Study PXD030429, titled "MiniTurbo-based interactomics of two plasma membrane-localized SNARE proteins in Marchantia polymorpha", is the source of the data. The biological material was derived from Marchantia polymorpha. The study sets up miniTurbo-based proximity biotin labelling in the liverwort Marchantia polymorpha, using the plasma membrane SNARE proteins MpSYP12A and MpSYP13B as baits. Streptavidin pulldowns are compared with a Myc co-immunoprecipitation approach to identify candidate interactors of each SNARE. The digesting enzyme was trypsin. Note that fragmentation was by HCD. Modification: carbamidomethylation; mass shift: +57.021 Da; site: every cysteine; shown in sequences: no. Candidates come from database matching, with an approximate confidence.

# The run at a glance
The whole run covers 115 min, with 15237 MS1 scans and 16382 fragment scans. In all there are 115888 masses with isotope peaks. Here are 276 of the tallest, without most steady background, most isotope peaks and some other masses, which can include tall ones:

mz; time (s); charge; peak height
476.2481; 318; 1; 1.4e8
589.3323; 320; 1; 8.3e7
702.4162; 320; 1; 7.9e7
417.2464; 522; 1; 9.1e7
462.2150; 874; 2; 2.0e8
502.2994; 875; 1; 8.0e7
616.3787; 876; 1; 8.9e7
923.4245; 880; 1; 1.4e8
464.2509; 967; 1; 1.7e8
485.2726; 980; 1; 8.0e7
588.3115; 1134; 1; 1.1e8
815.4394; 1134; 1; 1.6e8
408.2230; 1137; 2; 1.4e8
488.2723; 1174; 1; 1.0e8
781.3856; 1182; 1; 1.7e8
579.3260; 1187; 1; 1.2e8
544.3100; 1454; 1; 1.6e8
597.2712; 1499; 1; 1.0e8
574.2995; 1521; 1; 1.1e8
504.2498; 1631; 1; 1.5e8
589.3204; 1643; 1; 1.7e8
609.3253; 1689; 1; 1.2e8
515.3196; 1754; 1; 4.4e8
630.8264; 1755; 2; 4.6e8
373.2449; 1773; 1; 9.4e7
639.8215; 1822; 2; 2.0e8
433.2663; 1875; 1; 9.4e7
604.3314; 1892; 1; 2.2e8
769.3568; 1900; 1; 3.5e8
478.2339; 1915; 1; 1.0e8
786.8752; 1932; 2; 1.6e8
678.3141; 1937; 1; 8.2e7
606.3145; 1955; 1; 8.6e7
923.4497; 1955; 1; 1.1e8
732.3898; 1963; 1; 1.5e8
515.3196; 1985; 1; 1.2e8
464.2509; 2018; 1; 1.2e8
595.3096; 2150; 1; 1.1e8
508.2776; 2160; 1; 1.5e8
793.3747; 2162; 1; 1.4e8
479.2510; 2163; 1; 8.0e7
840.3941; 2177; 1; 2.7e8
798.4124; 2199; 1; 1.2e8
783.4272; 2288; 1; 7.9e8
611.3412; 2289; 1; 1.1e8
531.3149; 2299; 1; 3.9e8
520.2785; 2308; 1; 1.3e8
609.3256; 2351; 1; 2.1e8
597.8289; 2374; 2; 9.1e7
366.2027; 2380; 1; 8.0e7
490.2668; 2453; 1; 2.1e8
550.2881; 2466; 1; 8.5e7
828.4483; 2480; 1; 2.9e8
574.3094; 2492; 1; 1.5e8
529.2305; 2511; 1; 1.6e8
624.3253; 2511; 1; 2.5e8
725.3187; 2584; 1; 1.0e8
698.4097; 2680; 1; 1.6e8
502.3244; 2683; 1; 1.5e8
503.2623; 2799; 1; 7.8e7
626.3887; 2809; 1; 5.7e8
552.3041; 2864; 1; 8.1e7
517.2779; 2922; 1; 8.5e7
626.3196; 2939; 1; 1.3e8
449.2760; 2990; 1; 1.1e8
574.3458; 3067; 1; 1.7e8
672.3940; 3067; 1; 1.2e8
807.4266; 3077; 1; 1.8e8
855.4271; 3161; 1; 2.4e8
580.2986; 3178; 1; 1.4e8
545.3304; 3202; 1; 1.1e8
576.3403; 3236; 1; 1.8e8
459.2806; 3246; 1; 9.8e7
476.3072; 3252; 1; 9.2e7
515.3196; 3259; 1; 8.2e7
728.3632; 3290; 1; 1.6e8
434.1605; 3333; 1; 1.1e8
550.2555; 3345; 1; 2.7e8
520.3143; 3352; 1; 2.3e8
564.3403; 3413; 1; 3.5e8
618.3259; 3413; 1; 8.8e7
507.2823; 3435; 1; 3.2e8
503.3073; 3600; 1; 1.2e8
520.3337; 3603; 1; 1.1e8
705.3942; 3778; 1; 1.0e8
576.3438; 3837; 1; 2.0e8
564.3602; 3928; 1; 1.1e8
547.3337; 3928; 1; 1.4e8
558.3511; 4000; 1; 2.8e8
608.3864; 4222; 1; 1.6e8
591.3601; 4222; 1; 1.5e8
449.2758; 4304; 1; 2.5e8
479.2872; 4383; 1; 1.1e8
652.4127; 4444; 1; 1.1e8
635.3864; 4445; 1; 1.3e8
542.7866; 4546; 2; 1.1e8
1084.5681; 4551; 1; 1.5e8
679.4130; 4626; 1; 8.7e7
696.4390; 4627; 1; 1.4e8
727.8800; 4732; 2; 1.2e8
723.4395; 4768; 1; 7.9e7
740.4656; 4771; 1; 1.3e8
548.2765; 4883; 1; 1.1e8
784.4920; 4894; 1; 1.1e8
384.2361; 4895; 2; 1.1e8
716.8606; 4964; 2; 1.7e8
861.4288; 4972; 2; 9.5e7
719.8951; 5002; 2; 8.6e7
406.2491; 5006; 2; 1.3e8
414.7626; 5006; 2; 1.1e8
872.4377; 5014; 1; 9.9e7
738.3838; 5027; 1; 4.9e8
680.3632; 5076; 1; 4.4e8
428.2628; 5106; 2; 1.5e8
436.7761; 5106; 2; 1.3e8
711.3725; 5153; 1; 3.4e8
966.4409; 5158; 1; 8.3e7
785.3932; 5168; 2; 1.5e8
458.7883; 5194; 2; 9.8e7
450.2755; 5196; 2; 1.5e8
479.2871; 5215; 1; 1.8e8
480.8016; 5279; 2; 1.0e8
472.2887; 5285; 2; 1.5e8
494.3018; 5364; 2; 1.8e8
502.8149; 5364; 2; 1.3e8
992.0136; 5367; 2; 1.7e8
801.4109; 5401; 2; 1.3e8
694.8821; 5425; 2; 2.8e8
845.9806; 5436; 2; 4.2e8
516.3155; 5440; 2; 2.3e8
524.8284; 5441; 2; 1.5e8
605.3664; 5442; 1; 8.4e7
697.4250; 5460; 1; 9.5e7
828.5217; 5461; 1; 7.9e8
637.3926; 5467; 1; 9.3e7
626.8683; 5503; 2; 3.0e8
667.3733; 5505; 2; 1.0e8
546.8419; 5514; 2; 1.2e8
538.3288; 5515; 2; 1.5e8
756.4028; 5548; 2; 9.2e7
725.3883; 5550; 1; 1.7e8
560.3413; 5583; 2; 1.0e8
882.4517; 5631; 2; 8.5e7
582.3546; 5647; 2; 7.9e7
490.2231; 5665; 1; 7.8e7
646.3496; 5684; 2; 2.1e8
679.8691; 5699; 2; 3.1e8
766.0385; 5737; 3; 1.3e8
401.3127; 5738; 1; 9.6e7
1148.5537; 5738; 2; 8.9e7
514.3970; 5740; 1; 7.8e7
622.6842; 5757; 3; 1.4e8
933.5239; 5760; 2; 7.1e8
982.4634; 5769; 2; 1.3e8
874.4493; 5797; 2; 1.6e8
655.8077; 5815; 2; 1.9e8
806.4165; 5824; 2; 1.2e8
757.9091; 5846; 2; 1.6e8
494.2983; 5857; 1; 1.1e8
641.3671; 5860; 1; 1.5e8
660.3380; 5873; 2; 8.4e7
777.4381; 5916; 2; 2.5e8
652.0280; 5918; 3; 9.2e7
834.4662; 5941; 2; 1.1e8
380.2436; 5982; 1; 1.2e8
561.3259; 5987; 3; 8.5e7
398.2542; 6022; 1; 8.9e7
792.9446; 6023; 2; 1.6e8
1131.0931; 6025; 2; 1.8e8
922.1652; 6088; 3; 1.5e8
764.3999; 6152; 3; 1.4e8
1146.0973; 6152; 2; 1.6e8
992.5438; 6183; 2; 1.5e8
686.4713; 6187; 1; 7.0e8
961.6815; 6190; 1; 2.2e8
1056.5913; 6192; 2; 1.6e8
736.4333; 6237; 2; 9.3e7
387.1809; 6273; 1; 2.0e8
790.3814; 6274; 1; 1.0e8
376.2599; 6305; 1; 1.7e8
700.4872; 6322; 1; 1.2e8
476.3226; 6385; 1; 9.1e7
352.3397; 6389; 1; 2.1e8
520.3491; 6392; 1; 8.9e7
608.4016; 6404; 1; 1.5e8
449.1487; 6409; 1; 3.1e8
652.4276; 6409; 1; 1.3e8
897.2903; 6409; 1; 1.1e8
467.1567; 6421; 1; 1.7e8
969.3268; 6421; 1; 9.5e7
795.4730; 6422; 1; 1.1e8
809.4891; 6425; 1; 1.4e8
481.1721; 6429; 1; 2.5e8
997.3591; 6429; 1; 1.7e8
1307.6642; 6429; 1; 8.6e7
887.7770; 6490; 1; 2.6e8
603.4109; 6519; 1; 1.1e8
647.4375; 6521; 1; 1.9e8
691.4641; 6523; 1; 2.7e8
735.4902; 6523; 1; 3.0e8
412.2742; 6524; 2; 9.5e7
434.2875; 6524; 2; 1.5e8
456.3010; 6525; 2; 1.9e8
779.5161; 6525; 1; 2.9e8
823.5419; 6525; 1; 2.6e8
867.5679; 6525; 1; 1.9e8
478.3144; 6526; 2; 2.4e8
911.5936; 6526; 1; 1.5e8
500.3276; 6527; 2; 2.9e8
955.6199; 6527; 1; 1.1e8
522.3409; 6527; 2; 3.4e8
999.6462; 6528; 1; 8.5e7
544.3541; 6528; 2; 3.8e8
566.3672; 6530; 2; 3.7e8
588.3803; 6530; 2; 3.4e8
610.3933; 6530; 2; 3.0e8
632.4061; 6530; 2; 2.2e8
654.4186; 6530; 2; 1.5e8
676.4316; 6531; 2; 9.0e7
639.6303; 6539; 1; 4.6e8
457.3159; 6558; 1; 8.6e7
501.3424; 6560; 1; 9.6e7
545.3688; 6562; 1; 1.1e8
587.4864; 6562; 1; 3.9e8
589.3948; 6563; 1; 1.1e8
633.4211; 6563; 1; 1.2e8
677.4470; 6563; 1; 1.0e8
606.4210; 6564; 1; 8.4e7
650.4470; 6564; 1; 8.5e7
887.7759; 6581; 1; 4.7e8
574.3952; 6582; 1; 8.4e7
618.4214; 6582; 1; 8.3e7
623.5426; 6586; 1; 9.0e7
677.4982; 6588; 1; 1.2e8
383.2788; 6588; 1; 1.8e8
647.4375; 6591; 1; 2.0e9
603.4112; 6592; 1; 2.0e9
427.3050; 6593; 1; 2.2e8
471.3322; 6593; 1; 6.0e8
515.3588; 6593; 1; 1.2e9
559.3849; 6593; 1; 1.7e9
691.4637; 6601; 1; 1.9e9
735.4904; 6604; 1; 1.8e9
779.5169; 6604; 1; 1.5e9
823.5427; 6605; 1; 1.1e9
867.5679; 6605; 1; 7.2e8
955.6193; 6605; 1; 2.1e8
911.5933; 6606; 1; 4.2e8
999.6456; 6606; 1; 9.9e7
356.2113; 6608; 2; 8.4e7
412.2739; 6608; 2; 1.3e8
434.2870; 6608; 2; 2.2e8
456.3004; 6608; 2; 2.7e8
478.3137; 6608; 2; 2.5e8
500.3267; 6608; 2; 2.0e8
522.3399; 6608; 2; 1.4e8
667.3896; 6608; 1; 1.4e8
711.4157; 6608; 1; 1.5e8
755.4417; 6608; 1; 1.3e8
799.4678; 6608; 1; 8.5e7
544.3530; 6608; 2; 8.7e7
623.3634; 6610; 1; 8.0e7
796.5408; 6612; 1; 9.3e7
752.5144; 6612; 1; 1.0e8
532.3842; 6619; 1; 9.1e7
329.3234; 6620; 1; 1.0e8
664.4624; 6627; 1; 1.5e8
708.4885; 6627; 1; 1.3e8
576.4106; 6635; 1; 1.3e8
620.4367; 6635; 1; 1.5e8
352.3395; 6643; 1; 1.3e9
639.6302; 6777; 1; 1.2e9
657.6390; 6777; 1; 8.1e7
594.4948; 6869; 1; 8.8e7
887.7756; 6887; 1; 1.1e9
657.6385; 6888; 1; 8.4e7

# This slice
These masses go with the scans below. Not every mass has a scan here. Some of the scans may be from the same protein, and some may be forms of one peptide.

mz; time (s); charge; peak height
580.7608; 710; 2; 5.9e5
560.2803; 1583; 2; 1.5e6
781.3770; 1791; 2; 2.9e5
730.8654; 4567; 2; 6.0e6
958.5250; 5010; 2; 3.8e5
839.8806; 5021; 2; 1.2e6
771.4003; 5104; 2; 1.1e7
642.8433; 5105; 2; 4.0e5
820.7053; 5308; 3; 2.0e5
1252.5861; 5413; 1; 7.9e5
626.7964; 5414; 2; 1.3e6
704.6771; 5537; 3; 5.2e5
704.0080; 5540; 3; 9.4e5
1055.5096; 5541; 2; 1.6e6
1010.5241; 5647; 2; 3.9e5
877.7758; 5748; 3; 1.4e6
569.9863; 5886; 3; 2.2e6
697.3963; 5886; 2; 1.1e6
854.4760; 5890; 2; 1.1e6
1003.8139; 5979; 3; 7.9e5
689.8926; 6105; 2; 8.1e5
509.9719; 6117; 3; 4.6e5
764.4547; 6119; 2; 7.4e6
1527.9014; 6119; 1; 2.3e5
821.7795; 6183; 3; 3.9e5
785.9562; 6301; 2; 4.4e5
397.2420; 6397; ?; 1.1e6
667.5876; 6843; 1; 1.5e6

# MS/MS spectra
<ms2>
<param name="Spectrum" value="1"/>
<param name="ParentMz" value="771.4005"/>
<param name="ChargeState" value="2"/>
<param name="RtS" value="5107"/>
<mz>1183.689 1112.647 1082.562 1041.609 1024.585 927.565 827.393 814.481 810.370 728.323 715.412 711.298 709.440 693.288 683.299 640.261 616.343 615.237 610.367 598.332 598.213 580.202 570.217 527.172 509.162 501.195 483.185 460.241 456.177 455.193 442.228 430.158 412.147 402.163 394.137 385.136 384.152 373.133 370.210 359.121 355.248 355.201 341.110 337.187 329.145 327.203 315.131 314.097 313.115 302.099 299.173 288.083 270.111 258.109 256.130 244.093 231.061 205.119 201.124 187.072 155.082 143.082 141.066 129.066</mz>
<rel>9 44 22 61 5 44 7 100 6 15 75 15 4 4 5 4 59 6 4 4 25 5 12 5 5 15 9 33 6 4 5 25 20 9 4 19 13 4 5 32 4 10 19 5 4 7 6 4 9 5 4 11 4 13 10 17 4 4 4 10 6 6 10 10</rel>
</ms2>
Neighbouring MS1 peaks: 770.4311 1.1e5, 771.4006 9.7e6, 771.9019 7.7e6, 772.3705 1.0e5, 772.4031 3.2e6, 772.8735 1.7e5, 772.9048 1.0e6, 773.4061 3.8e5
Peptide call: AGDDAANLVVRPGTVS (confidence 99%)
Assigned peaks:
mz,ion
205.12,y(2)
460.24,y(5)
616.34,y(6)
715.41,y(7)
814.48,y(8)
927.57,y(9)
1041.61,y(10)
1112.65,y(11)
1183.69,y(12)
129.07,b(2)
244.09,b(3)
359.12,b(4)
430.16,b(5)
501.20,b(6)
615.24,b(7)
728.32,b(8)
827.39,b(9)
1082.56,b(11)
442.23,y(5)-H2O
598.33,y(6)-H2O
1024.59,y(10)-NH3
341.11,b(4)-H2O
412.15,b(5)-H2O
483.19,b(6)-H2O
598.21,b(7)-NH3
711.30,b(8)-NH3
810.37,b(9)-NH3
402.16,a(5)
143.08,int(AA)
155.08,int(PG)
187.07,int(DA)
201.12,int(TV)
231.06,int(DD)
256.13,int(PGT)
258.11,int(DAA)
288.08,int(GDD)
299.17,int(ANL)
302.10,int(DDA)
327.20,int(NLV)
355.20,int(PGTV)
355.25,int(VVR)
370.21,int(AANL)

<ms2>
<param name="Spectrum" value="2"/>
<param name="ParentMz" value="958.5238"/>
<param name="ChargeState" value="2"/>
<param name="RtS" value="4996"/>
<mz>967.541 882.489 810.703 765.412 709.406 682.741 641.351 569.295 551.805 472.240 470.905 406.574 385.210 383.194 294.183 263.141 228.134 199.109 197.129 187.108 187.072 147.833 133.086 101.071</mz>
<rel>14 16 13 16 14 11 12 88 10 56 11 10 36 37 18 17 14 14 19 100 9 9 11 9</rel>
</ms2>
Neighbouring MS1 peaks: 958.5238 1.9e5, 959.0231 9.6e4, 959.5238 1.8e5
Peptide call: VPSVVTPTSSPVPVPSPTPA (confidence 90%)
Assigned peaks:
mz,ion
187.11,y(2)
385.21,y(4)
472.24,y(5)
569.30,y(6)
765.41,y(8)
197.13,b(2)
199.11,int(TP)
294.18,int(PVP)
383.19,int(PSPT)

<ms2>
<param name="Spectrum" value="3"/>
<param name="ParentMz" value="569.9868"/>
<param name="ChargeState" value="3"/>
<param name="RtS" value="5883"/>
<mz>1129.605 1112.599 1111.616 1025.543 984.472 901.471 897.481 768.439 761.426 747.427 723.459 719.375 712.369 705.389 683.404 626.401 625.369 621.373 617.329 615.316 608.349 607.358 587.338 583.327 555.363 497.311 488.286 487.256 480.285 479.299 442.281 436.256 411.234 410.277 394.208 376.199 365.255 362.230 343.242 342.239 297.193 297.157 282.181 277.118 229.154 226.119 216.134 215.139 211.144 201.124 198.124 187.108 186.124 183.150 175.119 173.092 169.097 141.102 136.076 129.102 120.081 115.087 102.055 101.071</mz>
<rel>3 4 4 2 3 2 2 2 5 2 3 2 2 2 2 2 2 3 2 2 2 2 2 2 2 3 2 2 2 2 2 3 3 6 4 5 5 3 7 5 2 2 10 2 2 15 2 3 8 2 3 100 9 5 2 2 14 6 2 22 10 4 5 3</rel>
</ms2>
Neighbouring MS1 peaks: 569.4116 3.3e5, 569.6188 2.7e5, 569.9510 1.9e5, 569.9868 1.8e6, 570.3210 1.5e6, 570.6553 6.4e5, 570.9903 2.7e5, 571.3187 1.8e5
Peptide call: GKPQPLFEQSKPALPA (confidence 90%)
Assigned peaks:
mz,ion
187.11,y(2)
683.40,y(7)
186.12,b(2)
411.23,b(4)
621.37,b(6)
768.44,b(7)
897.48,b(8)
1025.54,b(9)
761.43,b(14) 2+
282.18,y(3)-H2O
169.10,b(2)-NH3
394.21,b(4)-NH3
183.15,int(PL-CO)
198.12,int(PQ-CO)
211.14,int(PL)
216.13,int(SK)
226.12,int(PQ)
277.12,int(FE)
297.19,int(KPA)
410.28,int(KPAL)
436.26,int(PQPL)
487.26,int(PLFE)
583.33,int(PQPLF)
615.32,int(PLFEQ)
712.37,int(PQPLFE)
101.07,immonium Q
102.06,immonium E
120.08,immonium F

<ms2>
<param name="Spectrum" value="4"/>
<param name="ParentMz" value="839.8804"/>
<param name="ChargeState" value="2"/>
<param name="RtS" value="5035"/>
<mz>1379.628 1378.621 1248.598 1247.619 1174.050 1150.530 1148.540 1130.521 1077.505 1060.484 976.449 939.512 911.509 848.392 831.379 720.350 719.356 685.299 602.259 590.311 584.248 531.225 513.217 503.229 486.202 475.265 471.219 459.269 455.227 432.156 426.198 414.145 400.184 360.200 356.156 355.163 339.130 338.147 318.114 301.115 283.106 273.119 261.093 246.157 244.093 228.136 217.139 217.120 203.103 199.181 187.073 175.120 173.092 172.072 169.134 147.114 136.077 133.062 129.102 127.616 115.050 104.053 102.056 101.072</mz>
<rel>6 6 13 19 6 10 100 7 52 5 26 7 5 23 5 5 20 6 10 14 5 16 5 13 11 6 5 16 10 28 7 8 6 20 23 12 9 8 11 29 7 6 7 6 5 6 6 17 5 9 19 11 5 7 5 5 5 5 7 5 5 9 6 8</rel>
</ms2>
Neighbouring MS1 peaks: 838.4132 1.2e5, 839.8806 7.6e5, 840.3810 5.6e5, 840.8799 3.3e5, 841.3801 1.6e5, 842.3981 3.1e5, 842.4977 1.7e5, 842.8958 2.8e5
Peptide call: GGGEMVATQEEMVNAR (confidence 99%)
Assigned peaks:
mz,ion
175.12,y(1)
246.16,y(2)
360.20,y(3)
459.27,y(4)
590.31,y(5)
719.36,y(6)
848.39,y(7)
976.45,y(8)
1077.51,y(9)
1148.54,y(10)
1247.62,y(11)
115.05,b(2)
172.07,b(3)
301.12,b(4)
432.16,b(5)
531.23,b(6)
602.26,b(7)
831.38,b(9)
1060.48,y(9)-NH3
1130.52,y(10)-H2O
283.11,b(4)-H2O
414.15,b(5)-H2O
513.22,b(6)-H2O
584.25,b(7)-H2O
685.30,b(8)-H2O
273.12,a(4)
503.23,a(6)
173.09,int(AT)
187.07,int(GE)
244.09,int(GGE)
261.09,int(EM)
318.11,int(GEM)
101.07,immonium Q
102.06,immonium E
104.05,immonium M

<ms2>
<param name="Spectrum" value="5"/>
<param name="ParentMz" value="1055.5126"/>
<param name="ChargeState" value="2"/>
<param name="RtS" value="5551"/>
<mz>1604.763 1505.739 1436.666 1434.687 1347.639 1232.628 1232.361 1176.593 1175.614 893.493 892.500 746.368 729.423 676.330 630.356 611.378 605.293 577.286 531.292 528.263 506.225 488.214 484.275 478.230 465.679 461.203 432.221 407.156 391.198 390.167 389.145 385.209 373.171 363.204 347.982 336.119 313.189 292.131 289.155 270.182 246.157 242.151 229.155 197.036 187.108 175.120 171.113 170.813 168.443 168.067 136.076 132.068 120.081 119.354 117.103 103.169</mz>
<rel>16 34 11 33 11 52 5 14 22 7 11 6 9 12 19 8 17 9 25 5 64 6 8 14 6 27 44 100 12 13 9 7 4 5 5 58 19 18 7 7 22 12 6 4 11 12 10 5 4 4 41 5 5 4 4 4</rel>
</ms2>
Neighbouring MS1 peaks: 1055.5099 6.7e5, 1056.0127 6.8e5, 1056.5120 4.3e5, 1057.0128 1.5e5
Peptide call: DGYAVVASDGPGEYVVVGEAR (confidence 99%)
Assigned peaks:
mz,ion
175.12,y(1)
246.16,y(2)
432.22,y(4)
531.29,y(5)
630.36,y(6)
729.42,y(7)
892.50,y(8)
1175.61,y(11)
1232.63,y(12)
1347.64,y(13)
1434.69,y(14)
1505.74,y(15)
336.12,b(3)
407.16,b(4)
506.23,b(5)
605.29,b(6)
676.33,b(7)
389.15,b(4)-H2O
488.21,b(5)-H2O
478.23,a(5)
171.11,int(AV)
270.18,int(AVV)
292.13,int(GYA)
373.17,int(VASD)
385.21,int(VVGE)
391.20,int(GYAV)
136.08,immonium Y

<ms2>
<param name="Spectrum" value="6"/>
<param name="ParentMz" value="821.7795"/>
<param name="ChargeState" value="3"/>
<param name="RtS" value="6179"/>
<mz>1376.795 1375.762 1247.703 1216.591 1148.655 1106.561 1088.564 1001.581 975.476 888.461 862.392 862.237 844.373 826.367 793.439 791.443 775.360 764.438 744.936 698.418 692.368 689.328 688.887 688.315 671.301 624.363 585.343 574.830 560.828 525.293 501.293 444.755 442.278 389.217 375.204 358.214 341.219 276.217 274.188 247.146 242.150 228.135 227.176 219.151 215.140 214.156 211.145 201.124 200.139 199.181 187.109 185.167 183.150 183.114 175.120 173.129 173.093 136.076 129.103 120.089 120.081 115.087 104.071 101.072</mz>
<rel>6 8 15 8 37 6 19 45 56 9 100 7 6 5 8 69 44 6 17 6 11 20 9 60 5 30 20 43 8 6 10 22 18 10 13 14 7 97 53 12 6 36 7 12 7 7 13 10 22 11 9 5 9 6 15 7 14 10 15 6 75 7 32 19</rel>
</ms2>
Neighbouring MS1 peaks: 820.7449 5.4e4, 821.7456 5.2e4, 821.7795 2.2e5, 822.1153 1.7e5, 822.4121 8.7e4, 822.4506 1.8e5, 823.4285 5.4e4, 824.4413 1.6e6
Peptide call: VVIDHGAVPIFVQLLSSPSDDVR (confidence 99%)
Assigned peaks:
mz,ion
175.12,y(1)
274.19,y(2)
389.22,y(3)
775.36,y(7)
862.39,y(8)
975.48,y(9)
1088.56,y(10)
692.37,b(7)
791.44,b(8)
444.76,b(9) 2+
1001.58,b(10)
501.29,b(10) 2+
1148.66,b(11)
574.83,b(11) 2+
1247.70,b(12)
624.36,b(12) 2+
1375.76,b(13)
744.94,b(14) 2+
671.30,y(6)-NH3
844.37,y(8)-H2O
173.13,int(LS-CO)
183.11,int(LS-H2O)
183.15,int(PI-CO)
199.18,int(LL-CO)
200.14,int(VQ-CO)
201.12,int(LS)
211.15,int(PI)
214.16,int(QL-CO)
219.15,int(FV-CO)
227.18,int(LL)
228.14,int(VQ)
242.15,int(QL)
247.15,int(FV)
341.22,int(VQL)
358.21,int(PIF)
375.20,int(FVQ)
585.34,int(PIFVQ)
101.07,immonium Q
120.08,immonium F

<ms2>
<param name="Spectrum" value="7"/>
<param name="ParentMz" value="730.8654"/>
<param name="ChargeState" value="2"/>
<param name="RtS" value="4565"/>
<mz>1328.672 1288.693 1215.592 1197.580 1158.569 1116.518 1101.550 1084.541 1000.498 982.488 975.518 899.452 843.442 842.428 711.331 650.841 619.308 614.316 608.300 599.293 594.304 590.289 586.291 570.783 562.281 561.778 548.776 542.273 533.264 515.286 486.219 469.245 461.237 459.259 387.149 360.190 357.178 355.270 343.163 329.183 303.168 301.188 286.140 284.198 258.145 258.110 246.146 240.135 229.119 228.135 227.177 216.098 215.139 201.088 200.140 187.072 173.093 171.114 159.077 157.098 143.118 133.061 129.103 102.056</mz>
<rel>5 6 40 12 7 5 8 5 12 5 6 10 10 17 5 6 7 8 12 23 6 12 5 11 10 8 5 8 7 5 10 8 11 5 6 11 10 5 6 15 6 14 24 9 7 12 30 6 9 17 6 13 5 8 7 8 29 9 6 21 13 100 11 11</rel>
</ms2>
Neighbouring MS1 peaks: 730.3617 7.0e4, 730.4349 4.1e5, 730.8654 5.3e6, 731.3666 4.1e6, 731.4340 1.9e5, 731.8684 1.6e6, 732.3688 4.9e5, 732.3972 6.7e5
Peptide call: VGEAEKDLGTTGGIN (confidence 99%)
Assigned peaks:
mz,ion
133.06,y(1)
246.15,y(2)
303.17,y(3)
360.19,y(4)
461.24,y(5)
562.28,y(6)
619.31,y(7)
975.52,y(10)
157.10,b(2)
286.14,b(3)
357.18,b(4)
486.22,b(5)
614.32,b(6)
842.43,b(8)
899.45,b(9)
1000.50,b(10)
1101.55,b(11)
1158.57,b(12)
1215.59,b(13)
608.30,b(13) 2+
1328.67,b(14)
228.14,y(2)-H2O
229.12,y(2)-NH3
343.16,y(4)-NH3
711.33,b(7)-H2O
982.49,b(10)-H2O
542.27,b(11)-H2O 2+
570.78,b(12)-H2O 2+
1197.58,b(13)-H2O
599.29,b(13)-H2O 2+
129.10,a(2)
258.15,a(3)
329.18,a(4)
143.12,int(LG-CO)
159.08,int(GT)
171.11,int(LG)
173.09,int(EA-CO)
187.07,int(GE)
201.09,int(EA)
216.10,int(TGG)
258.11,int(GEA)
102.06,immonium E

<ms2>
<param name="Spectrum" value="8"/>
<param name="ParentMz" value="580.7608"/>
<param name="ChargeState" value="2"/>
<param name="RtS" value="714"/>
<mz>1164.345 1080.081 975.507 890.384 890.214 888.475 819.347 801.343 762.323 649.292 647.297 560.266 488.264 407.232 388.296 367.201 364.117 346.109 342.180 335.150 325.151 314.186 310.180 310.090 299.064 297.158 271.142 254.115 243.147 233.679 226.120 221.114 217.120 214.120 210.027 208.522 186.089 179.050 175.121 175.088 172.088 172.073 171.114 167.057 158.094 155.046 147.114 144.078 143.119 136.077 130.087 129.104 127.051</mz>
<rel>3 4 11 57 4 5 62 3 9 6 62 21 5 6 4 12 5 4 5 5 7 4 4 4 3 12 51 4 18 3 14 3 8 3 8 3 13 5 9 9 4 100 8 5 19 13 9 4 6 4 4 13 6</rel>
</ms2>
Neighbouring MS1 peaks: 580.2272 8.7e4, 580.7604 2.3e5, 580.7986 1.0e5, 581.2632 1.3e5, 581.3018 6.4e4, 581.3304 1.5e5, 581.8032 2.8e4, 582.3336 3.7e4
Peptide call: GNVAGDSPQCR (confidence 99%)
Assigned peaks:
mz,ion
175.12,y(1)
335.15,y(2)
560.27,y(4)
647.30,y(5)
762.32,y(6)
819.35,y(7)
890.38,y(8)
172.07,b(2)
271.14,b(3)
342.18,b(4)
158.09,y(1)-NH3
801.34,y(7)-H2O
155.05,b(2)-NH3
254.12,b(3)-NH3
325.15,b(4)-NH3
144.08,a(2)
243.15,a(3)
314.19,a(4)
143.12,int(VA-CO)
171.11,int(VA)
214.12,int(NV)
226.12,int(PQ)

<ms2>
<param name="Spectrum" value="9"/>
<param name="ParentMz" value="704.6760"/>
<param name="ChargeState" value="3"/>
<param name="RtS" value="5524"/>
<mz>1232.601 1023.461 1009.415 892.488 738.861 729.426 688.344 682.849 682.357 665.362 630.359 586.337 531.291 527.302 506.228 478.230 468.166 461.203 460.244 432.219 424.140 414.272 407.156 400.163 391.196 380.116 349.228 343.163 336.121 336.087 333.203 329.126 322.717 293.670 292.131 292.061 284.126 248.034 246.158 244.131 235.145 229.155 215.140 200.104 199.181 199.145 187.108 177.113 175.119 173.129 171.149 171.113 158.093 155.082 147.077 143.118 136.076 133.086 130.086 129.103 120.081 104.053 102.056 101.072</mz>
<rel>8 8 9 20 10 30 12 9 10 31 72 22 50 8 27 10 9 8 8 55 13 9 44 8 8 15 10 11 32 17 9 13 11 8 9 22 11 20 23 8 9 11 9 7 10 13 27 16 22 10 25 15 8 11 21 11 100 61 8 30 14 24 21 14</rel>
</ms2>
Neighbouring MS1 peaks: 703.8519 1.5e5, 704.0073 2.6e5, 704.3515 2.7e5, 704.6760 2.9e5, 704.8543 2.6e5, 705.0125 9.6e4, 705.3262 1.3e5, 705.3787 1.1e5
Peptide call: DGYAVVASDGPGEYVVVGEAR via the M+2 peak (confidence 99%)
Assigned peaks:
mz,ion
175.12,y(1)
246.16,y(2)
432.22,y(4)
531.29,y(5)
630.36,y(6)
729.43,y(7)
892.49,y(8)
336.12,b(3)
407.16,b(4)
506.23,b(5)
158.09,y(1)-NH3
478.23,a(5)
284.13,int(PGE)
292.13,int(GYA)
391.20,int(GYAV)
102.06,immonium E
136.08,immonium Y

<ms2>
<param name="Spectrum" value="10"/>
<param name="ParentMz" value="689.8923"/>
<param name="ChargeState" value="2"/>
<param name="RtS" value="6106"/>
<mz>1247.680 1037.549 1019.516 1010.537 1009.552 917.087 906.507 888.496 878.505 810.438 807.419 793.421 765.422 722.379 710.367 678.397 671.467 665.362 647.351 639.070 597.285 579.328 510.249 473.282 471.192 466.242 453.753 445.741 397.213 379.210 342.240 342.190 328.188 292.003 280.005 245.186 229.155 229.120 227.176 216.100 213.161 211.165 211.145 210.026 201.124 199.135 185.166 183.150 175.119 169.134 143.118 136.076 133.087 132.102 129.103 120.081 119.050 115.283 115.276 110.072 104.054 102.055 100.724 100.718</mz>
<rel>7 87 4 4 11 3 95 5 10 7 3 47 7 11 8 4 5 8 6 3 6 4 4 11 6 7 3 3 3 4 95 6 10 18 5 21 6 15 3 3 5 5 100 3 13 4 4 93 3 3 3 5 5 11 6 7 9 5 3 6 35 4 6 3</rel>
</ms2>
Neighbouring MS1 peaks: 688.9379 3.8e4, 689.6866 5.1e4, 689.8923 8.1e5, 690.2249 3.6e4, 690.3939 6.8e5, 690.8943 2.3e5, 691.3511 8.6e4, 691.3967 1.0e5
Peptide call: DLVLSHGALMPLL (confidence 98%)
Assigned peaks:
mz,ion
132.10,y(1)
245.19,y(2)
342.24,y(3)
473.28,y(4)
229.12,b(2)
328.19,b(3)
665.36,b(6)
722.38,b(7)
793.42,b(8)
397.21,b(8) 2+
906.51,b(9)
453.75,b(9) 2+
1037.55,b(10)
1247.68,b(12)
227.18,y(2)-H2O
647.35,b(6)-H2O
888.50,b(9)-H2O
201.12,a(2)
765.42,a(8)
1009.55,a(10)
183.15,int(PL-CO)
185.17,int(LV-CO)
211.15,int(PL)
213.16,int(LV)
379.21,int(HGAL)
104.05,immonium M
110.07,immonium H

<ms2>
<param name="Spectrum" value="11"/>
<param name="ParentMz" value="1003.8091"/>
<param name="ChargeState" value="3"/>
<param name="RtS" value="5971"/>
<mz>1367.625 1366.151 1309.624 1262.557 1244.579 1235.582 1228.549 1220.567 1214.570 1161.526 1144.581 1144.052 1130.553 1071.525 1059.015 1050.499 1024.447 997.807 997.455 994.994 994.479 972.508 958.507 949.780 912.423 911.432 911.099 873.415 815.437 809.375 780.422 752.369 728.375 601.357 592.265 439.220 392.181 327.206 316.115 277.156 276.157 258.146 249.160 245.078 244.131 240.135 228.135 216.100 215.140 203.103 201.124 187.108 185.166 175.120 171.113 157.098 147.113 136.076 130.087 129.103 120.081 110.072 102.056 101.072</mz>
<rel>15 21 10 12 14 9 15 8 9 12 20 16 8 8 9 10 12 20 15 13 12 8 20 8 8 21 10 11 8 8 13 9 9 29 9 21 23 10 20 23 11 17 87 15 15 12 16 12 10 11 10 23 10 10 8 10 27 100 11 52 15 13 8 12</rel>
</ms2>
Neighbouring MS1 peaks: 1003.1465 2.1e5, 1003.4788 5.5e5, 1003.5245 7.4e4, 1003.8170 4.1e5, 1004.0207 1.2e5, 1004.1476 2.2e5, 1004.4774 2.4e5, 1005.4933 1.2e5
Peptide call: YIDEAEGLEKIENLQTHDNNEIYEK via the M+2 peak (confidence 95%)
Assigned peaks:
mz,ion
147.11,y(1)
276.16,y(2)
439.22,y(3)
1024.45,y(8)
1161.53,y(9)
1262.56,y(10)
752.37,y(12) 2+
809.38,y(13) 2+
994.48,y(16) 2+
1059.02,y(17) 2+
1144.05,y(19) 2+
1366.15,y(23) 2+
911.10,y(23) 3+
277.16,b(2)
392.18,b(3)
592.27,b(5)
1228.55,b(21) 2+
129.10,y(1)-H2O
130.09,y(1)-NH3
258.15,y(2)-H2O
1050.50,y(17)-NH3 2+
1235.58,y(21)-NH3 2+
873.42,b(8)-H2O
1130.55,b(10)-H2O
249.16,a(2)
997.46,p-NH3 3+
171.11,int(GL)
228.14,int(NL)
245.08,int(DE)
316.12,int(DEA)
101.07,immonium Q
102.06,immonium E
110.07,immonium H
136.08,immonium Y
911.43,y(23) 3+ iso1

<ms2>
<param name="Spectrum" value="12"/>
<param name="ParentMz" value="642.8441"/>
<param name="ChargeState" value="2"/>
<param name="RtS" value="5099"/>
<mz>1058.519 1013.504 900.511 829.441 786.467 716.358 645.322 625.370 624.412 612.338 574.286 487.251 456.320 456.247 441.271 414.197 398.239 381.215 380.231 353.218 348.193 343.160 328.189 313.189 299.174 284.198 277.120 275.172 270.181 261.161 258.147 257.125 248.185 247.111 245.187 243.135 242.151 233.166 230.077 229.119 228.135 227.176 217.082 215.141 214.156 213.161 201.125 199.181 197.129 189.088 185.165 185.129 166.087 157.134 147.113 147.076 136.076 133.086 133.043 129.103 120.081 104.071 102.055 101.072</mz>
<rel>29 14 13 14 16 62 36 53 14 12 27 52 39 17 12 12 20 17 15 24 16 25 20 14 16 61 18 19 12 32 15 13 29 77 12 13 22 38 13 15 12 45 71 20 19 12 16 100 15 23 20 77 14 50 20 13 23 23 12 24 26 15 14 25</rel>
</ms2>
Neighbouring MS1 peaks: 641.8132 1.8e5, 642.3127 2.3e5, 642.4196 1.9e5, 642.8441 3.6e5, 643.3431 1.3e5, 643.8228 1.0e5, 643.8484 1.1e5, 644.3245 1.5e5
Peptide call: LLNDLAASPDQK (confidence 99%)
Assigned peaks:
mz,ion
147.11,y(1)
275.17,y(2)
487.25,y(4)
574.29,y(5)
645.32,y(6)
716.36,y(7)
829.44,y(8)
1058.52,y(10)
227.18,b(2)
456.25,b(4)
129.10,y(1)-H2O
258.15,y(2)-NH3
199.18,a(2)
343.16,int(LND)
414.20,int(NDLA)
101.07,immonium Q

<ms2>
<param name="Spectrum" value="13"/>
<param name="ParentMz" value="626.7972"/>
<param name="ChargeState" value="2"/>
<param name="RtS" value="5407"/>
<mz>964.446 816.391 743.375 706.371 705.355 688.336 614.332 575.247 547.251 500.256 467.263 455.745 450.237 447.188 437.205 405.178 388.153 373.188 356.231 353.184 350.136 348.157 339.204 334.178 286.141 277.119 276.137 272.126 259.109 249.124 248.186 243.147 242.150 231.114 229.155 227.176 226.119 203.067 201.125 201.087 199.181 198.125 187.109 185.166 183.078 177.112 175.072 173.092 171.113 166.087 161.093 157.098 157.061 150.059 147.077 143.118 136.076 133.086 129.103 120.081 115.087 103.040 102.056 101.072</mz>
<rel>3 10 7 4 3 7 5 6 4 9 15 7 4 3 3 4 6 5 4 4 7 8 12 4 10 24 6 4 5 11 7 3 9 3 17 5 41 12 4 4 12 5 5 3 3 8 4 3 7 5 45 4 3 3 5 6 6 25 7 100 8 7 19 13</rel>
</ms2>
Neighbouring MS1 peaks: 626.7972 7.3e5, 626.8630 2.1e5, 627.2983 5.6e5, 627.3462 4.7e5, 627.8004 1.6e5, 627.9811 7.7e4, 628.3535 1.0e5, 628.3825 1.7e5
Peptide call: SDFPQLQFEAA (confidence 99%)
Assigned peaks:
mz,ion
161.09,y(2)
437.21,y(4)
203.07,b(2)
350.14,b(3)
447.19,b(4)
575.25,b(5)
688.34,b(6)
816.39,b(7)
272.13,y(3)-H2O
547.25,y(5)-H2O
175.07,a(2)
339.20,int(PQL)
348.16,int(FEA)
373.19,int(FPQ)
405.18,int(QFE)
467.26,int(PQLQ)
614.33,int(PQLQF)
743.38,int(PQLQFE)
101.07,immonium Q
102.06,immonium E
120.08,immonium F

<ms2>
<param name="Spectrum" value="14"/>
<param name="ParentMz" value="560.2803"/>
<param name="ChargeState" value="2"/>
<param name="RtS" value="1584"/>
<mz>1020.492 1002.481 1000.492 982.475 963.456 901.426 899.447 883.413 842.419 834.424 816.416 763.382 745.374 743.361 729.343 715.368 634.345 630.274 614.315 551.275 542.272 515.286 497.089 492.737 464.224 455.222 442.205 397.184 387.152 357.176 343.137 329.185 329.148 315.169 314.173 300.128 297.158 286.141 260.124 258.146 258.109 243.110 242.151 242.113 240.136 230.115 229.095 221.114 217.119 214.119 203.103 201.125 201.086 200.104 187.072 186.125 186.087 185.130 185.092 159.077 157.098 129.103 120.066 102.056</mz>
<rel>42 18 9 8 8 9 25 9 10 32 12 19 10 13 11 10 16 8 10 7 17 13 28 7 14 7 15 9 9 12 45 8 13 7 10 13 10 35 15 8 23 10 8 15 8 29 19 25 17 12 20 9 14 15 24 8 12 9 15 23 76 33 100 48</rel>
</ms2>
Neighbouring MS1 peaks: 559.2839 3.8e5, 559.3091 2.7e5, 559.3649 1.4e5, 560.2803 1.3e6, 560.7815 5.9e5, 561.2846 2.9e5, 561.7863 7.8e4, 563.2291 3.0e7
Relative to scan 7, this peptide measures about 341.17 Da lighter. Shared peaks include that scan's b(2), b(3), b(4), b(6), b(8), b(9) and b(10). Shifted by that mass: scan 7's y(5) to 120.07 (y(1) here), y(6) to 221.11 (y(2) here), y(10) to 634.35 (y(6) here).
Peptide call: VGEAEKDLGTT (confidence 99%)
Assigned peaks:
mz,ion
120.07,y(1)
221.11,y(2)
634.35,y(6)
763.38,y(7)
834.42,y(8)
963.46,y(9)
1020.49,y(10)
157.10,b(2)
286.14,b(3)
357.18,b(4)
614.32,b(6)
729.34,b(7)
842.42,b(8)
899.45,b(9)
1000.49,b(10)
102.06,y(1)-H2O
203.10,y(2)-H2O
260.12,y(3)-H2O
745.37,y(7)-H2O
816.42,y(8)-H2O
1002.48,y(10)-H2O
982.48,b(10)-H2O
129.10,a(2)
258.15,a(3)
329.19,a(4)
551.28,p-H2O 2+
159.08,int(GT)
187.07,int(GE)
201.09,int(EA)
258.11,int(GEA)
387.15,int(GEAE)

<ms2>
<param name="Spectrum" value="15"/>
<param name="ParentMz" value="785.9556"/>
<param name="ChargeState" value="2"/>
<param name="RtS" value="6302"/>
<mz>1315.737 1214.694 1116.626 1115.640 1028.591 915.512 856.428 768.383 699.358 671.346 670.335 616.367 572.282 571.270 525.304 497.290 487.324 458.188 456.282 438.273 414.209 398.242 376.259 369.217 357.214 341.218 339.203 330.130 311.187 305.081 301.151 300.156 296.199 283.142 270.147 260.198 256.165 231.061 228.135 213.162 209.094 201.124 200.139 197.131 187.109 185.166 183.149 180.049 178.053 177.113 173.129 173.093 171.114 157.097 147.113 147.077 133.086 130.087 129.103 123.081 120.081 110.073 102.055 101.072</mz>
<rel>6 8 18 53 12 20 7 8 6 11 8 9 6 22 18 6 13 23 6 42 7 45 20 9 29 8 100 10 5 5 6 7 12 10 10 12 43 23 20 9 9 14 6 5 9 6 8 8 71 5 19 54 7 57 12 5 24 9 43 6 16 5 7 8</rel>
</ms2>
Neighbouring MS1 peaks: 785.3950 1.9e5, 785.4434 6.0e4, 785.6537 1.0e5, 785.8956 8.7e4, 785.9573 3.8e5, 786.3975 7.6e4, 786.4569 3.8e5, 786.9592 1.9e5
Peptide call: [Carbamyl]-IVTVSLEGLENILK (confidence 90%)
Assigned peaks:
mz,ion
147.11,y(1)
260.20,y(2)
487.32,y(4)
616.37,y(5)
915.51,y(8)
1028.59,y(9)
1115.64,y(10)
1214.69,y(11)
1315.74,y(12)
157.10,b(1)
256.17,b(2)
357.21,b(3)
456.28,b(4)
130.09,y(1)-NH3
339.20,b(3)-H2O
438.27,b(4)-H2O
525.30,b(5)-H2O
129.10,a(1)
171.11,int(GL)
173.13,int(VT-CO)
187.11,int(VS)
200.14,int(NI-CO)
201.12,int(VT)
228.14,int(NI)
300.16,int(LEG)
341.22,int(NIL)
102.06,immonium E

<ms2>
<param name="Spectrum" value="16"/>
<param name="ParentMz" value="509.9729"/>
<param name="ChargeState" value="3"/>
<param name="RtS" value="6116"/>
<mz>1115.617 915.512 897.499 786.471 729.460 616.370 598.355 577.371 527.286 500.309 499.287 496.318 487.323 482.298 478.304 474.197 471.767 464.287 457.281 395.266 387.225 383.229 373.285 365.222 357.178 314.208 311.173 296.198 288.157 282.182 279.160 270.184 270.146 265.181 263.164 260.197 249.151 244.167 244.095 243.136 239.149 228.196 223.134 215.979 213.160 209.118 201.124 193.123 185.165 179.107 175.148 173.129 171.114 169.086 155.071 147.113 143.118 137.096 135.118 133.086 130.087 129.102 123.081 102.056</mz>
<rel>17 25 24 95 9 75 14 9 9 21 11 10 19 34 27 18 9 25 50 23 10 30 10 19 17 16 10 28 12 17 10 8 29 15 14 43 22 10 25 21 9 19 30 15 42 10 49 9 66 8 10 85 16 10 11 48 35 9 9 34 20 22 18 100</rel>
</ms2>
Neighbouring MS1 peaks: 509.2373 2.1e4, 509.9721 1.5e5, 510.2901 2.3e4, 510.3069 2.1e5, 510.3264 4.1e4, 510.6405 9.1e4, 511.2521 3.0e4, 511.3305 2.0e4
Compared with scan 15, this peptide measures about 43.00 Da lighter. Recurring here: that scan's y(1), y(2), y(4), y(5), y(8) and y(10). Shifted by that mass: that scan's b(2) to 213.16, b(3) to 314.21.
Peptide call: IVTVSLEGLENILK (confidence 99%)
Assigned peaks:
mz,ion
147.11,y(1)
260.20,y(2)
373.29,y(3)
487.32,y(4)
244.17,y(4) 2+
616.37,y(5)
729.46,y(6)
365.22,y(6) 2+
786.47,y(7)
915.51,y(8)
1115.62,y(10)
213.16,b(2)
314.21,b(3)
500.31,b(5)
129.10,y(1)-H2O
130.09,y(1)-NH3
598.36,y(5)-H2O
897.50,y(8)-H2O
296.20,b(3)-H2O
395.27,b(4)-H2O
482.30,b(5)-H2O
185.17,a(2)
143.12,int(GL-CO)
171.11,int(GL)
173.13,int(VT-CO)
201.12,int(VT)
243.14,int(LE)
244.10,int(EN)
270.15,int(TVS-H2O)
288.16,int(TVS)
357.18,int(LEN)
387.23,int(VTVS)
102.06,immonium E

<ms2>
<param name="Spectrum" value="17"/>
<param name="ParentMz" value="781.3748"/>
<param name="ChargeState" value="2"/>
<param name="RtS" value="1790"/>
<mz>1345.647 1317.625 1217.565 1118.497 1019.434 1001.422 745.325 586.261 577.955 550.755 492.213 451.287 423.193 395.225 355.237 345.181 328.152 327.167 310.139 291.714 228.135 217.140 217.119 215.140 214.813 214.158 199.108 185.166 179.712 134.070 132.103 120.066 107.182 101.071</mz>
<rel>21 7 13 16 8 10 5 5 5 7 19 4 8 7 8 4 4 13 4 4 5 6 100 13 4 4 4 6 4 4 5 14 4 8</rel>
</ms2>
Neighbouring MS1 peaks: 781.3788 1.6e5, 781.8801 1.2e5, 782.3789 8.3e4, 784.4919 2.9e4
Peptide call: RANEDSATSSVVQPT (confidence 99%)
Assigned peaks:
mz,ion
120.07,y(1)
217.12,y(2)
345.18,y(3)
586.26,b(5)
423.19,b(8) 2+
1019.43,b(10)
1118.50,b(11)
1217.57,b(12)
1345.65,b(13)
199.11,y(2)-H2O
327.17,y(3)-H2O
328.15,y(3)-NH3
1001.42,b(10)-H2O
550.76,b(11)-H2O 2+
228.14,int(VQ)
101.07,immonium Q

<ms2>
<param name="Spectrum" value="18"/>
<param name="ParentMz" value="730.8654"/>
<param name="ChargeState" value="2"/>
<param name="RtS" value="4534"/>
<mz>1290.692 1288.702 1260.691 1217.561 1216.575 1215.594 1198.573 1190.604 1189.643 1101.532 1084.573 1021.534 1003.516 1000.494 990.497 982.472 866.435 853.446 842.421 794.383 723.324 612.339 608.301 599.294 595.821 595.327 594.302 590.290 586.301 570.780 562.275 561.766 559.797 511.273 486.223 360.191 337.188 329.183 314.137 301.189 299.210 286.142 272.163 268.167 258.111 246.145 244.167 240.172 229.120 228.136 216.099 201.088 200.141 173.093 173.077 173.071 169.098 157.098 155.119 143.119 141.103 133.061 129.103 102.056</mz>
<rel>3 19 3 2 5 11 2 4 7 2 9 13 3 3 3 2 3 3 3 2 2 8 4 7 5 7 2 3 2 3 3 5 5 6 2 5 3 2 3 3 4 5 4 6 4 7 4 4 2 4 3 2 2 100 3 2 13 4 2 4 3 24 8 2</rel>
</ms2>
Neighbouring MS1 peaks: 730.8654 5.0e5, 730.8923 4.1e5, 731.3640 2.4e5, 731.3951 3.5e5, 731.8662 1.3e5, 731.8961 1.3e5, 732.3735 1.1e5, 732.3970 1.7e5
The same precursor as scan 7. Recurring here: scan 7's b(5), b(8), b(10), b(13), b(13) 2+, y(1), y(2) and y(4).
Peptide call: VGEAEKDLGTTGGIN (confidence 99%)
Assigned peaks:
mz,ion
133.06,y(1)
246.15,y(2)
360.19,y(4)
157.10,b(2)
286.14,b(3)
486.22,b(5)
842.42,b(8)
1000.49,b(10)
1215.59,b(13)
608.30,b(13) 2+
228.14,y(2)-H2O
229.12,y(2)-NH3
570.78,b(12)-H2O 2+
1198.57,b(13)-NH3
599.29,b(13)-H2O 2+
129.10,a(2)
216.10,int(TGG)
258.11,int(GEA)
272.16,int(LGT)
329.18,int(AEK)
102.06,immonium E

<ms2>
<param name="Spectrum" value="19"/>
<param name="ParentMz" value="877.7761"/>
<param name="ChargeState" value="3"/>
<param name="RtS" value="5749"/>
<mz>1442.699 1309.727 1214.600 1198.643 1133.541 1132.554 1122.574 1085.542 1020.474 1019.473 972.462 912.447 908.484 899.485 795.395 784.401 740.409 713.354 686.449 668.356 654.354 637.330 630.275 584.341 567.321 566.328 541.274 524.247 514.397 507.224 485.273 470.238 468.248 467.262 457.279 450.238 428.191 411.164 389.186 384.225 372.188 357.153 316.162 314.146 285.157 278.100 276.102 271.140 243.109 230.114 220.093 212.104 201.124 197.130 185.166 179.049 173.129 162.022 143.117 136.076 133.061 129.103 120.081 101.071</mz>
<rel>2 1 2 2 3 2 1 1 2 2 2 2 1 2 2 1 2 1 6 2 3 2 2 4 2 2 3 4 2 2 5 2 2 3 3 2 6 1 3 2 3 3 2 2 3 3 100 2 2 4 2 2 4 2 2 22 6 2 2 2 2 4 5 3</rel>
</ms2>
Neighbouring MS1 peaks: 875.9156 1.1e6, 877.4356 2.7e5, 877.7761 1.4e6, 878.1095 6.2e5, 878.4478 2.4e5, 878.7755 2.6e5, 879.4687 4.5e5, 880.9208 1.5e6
Peptide call: TVGNIVTGDDLQTQFIINNQALPC (confidence 90%)
Assigned peaks:
mz,ion
179.05,y(1)
276.10,y(2)
389.19,y(3)
201.12,b(2)
372.19,b(4)
485.27,b(5)
584.34,b(6)
972.46,b(10)
1085.54,b(11)
467.26,b(5)-H2O
468.25,b(5)-NH3
566.33,b(6)-H2O
567.32,b(6)-NH3
668.36,b(7)-NH3
173.13,a(2)
457.28,a(5)
212.10,int(QT-H2O)
230.11,int(QT)
243.11,int(NQ)
271.14,int(VGN)
285.16,int(GNI)
314.15,int(NQA)
357.15,int(NNQ)
384.23,int(VGNI)
428.19,int(NNQA)
470.24,int(INNQ)
101.07,immonium Q
120.08,immonium F

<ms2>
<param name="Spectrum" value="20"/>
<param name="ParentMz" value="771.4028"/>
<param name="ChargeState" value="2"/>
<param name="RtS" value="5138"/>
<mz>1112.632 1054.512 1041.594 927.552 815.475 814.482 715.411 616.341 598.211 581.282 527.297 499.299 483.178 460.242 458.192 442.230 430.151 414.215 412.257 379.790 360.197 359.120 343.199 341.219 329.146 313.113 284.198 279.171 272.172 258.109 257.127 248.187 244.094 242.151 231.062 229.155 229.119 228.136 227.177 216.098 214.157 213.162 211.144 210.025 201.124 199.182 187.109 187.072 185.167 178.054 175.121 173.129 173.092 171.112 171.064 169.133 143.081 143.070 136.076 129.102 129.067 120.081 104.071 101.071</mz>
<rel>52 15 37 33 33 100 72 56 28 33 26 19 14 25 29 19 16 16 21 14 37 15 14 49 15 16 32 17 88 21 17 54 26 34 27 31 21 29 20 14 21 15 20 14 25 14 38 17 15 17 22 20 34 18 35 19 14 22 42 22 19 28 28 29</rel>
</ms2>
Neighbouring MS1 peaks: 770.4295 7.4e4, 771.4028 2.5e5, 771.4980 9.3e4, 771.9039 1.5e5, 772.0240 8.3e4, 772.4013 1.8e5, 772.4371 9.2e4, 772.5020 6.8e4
The same precursor as scan 1. Shared peaks include that scan's b(5), y(5), y(6), y(7), y(8), y(9), y(10) and y(11).
Peptide call: AGDDAANLVVRPGTVS (confidence 99%)
Assigned peaks:
mz,ion
460.24,y(5)
616.34,y(6)
715.41,y(7)
814.48,y(8)
927.55,y(9)
1041.59,y(10)
1112.63,y(11)
129.07,b(2)
244.09,b(3)
359.12,b(4)
430.15,b(5)
187.11,y(2)-H2O
442.23,y(5)-H2O
483.18,b(6)-H2O
598.21,b(7)-NH3
101.07,a(2)
216.10,a(3)
257.13,int(AAN)
258.11,int(DAA)

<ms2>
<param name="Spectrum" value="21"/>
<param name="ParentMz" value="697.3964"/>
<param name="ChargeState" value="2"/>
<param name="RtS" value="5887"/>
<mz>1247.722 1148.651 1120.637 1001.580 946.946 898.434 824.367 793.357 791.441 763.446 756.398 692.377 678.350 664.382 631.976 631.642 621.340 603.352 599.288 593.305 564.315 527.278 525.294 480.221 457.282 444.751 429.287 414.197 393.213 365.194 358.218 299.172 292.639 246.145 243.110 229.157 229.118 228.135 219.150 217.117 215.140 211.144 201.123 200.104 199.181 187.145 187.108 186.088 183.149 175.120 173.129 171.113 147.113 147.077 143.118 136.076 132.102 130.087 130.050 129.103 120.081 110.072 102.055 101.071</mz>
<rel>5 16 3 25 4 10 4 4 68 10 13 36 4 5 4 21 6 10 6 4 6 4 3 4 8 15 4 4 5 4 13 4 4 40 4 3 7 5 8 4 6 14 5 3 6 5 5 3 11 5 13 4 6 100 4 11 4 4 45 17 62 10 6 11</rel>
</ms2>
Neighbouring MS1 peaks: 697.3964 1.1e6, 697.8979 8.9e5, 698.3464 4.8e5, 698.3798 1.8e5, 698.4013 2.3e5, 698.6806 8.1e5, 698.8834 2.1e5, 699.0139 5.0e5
Relative to scan 6, this peptide measures about 1069.54 Da lighter. Recurring here: scan 6's b(7), b(8), b(9) 2+, b(10), b(11) and b(12).
Peptide call: VVIDHGAVPIFVQ (confidence 99%)
Assigned peaks:
mz,ion
147.08,y(1)
246.15,y(2)
393.21,y(3)
603.35,y(5)
564.32,b(5)
621.34,b(6)
692.38,b(7)
791.44,b(8)
444.75,b(9) 2+
1001.58,b(10)
1148.65,b(11)
1247.72,b(12)
130.05,y(1)-NH3
228.14,y(2)-H2O
229.12,y(2)-NH3
664.38,a(7)
763.45,a(8)
143.12,int(AV-CO)
171.11,int(AV)
183.15,int(PI-CO)
211.14,int(PI)
365.19,int(HGAV)
457.28,int(VPIF)
101.07,immonium Q
110.07,immonium H
120.08,immonium F

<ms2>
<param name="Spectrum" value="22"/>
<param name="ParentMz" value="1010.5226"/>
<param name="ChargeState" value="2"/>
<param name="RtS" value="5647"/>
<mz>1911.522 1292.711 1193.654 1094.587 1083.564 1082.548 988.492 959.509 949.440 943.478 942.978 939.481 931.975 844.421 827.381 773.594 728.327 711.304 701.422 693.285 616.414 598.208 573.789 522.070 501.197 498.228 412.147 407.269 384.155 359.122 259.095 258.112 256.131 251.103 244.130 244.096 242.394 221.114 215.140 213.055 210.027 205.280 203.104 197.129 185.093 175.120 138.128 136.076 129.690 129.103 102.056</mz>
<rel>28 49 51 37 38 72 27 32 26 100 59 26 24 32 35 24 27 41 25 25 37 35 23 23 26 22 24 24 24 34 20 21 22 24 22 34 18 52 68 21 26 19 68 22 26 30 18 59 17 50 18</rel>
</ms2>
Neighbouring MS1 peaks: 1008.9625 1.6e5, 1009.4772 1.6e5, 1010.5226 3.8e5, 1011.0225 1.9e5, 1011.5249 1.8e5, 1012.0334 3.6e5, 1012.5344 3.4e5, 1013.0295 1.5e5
Against scan 20, the neutral mass is about 478.24 Da heavier. The peaks in common include that scan's b(3) and b(4). Shifted by that mass: scan 20's y(6) to 1094.59 (y(10) here), y(7) to 1193.65 (y(11) here), y(8) to 1292.71 (y(12) here).
Peptide call: AGDDAANLVVRPGTVSYITT (confidence 90%)
Assigned peaks:
mz,ion
221.11,y(2)
1094.59,y(10)
1193.65,y(11)
1292.71,y(12)
244.10,b(3)
359.12,b(4)
501.20,b(6)
728.33,b(8)
827.38,b(9)
1082.55,b(11)
102.06,y(1)-H2O
203.10,y(2)-H2O
412.15,b(5)-H2O
598.21,b(7)-NH3
711.30,b(8)-NH3
256.13,int(PGT)
258.11,int(DAA)
136.08,immonium Y

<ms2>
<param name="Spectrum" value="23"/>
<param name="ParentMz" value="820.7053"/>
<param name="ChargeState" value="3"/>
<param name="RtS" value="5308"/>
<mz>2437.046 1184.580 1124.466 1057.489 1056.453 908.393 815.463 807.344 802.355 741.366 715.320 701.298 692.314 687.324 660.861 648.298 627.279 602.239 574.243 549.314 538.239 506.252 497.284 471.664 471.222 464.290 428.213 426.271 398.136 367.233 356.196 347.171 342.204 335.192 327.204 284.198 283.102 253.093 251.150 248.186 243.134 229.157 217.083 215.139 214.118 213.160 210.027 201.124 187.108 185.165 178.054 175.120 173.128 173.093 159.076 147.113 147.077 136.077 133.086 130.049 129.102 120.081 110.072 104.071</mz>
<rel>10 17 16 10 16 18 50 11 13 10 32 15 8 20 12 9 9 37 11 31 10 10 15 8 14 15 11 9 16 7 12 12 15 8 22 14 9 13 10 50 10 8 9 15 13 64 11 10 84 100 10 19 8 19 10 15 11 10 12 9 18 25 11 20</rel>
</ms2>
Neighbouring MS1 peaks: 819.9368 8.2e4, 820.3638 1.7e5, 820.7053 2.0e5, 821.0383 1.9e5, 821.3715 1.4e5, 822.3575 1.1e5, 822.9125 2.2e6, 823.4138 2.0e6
Peptide call: LVASSTTNKEDDSGFTDADGNSTK (confidence 90%)
Assigned peaks:
mz,ion
147.11,y(1)
335.19,y(3)
506.25,y(5)
692.31,y(7)
807.34,y(8)
908.39,y(9)
1124.47,y(22) 2+
213.16,b(2)
284.20,b(3)
129.10,y(1)-H2O
185.17,a(2)
120.08,immonium F

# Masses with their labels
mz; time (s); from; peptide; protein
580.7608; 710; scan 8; GNVAGDSPQCR; Importin subunit alpha (A0A176VIB3)
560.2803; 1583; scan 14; VGEAEKDLGTT; Importin subunit alpha (A0A176VIB3)
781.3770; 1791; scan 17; RANEDSATSSVVQPT; GYF domain-containing protein (A0A176WEG7)
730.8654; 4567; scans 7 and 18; VGEAEKDLGTTGGIN; Importin subunit alpha (A0A176VIB3)
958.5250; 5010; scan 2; VPSVVTPTSSPVPVPSPTPA; GYF domain-containing protein (A0A176WEG7)
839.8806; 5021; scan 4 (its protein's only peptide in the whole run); GGGEMVATQEEMVNAR; NADH dehydrogenase [ubiquinone] 1 beta subcomplex subunit 7 (A0A176WAA1) (rests on one peptide)
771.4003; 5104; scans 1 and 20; AGDDAANLVVRPGTVS; Molybdopterin biosynthesis protein CNX1 (A0AAF6BSL3)
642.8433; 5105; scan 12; LLNDLAASPDQK; SH3 domain-containing protein (A0A176VEG8)
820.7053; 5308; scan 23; LVASSTTNKEDDSGFTDADGNSTK; GYF domain-containing protein (A0A176WEG7)
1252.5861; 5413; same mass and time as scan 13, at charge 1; SDFPQLQFEAA; Importin subunit alpha (A0A176VIB3)
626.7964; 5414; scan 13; SDFPQLQFEAA; Importin subunit alpha (A0A176VIB3)
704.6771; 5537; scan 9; DGYAVVASDGPGEYVVVGEAR via the M+2 peak; Molybdopterin biosynthesis protein CNX1 (A0AAF6BSL3)
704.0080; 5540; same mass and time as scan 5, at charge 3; DGYAVVASDGPGEYVVVGEAR; Molybdopterin biosynthesis protein CNX1 (A0AAF6BSL3)
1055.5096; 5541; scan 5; DGYAVVASDGPGEYVVVGEAR; Molybdopterin biosynthesis protein CNX1 (A0AAF6BSL3)
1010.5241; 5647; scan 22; AGDDAANLVVRPGTVSYITT; Molybdopterin biosynthesis protein CNX1 (A0AAF6BSL3)
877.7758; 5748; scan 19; TVGNIVTGDDLQTQFIINNQALPC; Importin subunit alpha (A0A176VIB3)
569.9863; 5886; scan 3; GKPQPLFEQSKPALPA; Importin subunit alpha (A0A176VIB3)
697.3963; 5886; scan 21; VVIDHGAVPIFVQ; Importin subunit alpha (A0A176VIB3)
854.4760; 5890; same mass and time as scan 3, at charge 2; GKPQPLFEQSKPALPA; Importin subunit alpha (A0A176VIB3)
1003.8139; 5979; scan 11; YIDEAEGLEKIENLQTHDNNEIYEK via the M+2 peak; Importin subunit alpha (A0A176VIB3)
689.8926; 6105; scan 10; DLVLSHGALMPLL; Importin subunit alpha (A0A176VIB3)
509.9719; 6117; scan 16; IVTVSLEGLENILK; Importin subunit alpha (A0A176VIB3)
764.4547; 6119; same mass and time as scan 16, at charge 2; IVTVSLEGLENILK; Importin subunit alpha (A0A176VIB3)
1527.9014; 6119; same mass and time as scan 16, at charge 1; IVTVSLEGLENILK; Importin subunit alpha (A0A176VIB3)
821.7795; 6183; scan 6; VVIDHGAVPIFVQLLSSPSDDVR; Importin subunit alpha (A0A176VIB3)
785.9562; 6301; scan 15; [Carbamyl]-IVTVSLEGLENILK; Importin subunit alpha (A0A176VIB3)
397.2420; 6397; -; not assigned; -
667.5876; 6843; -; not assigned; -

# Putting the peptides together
- Scans 1, 5, 9, 20 and 22: 3 peptides of Molybdopterin biosynthesis protein CNX1 (Mp_6g16140, A0AAF6BSL3). These scans cover residues 69-109 of its 121 residues.
- Scans 2, 17 and 23: 3 peptides of GYF domain-containing protein (AXG93_1962s1710, A0A176WEG7). These scans cover residues 1767-1786, 1833-1847 and 1952-1975 of its 2012 residues.
- Scans 3, 6, 7, 8, 10, 11, 13, 14, 15, 16, 18, 19 and 21: 11 peptides of Importin subunit alpha (AXG93_154s1720, A0A176VIB3). These scans cover residues 127-137, 153-175, 183-206, 231-246, 307-330, 428-456 and 461-485 of its 531 residues.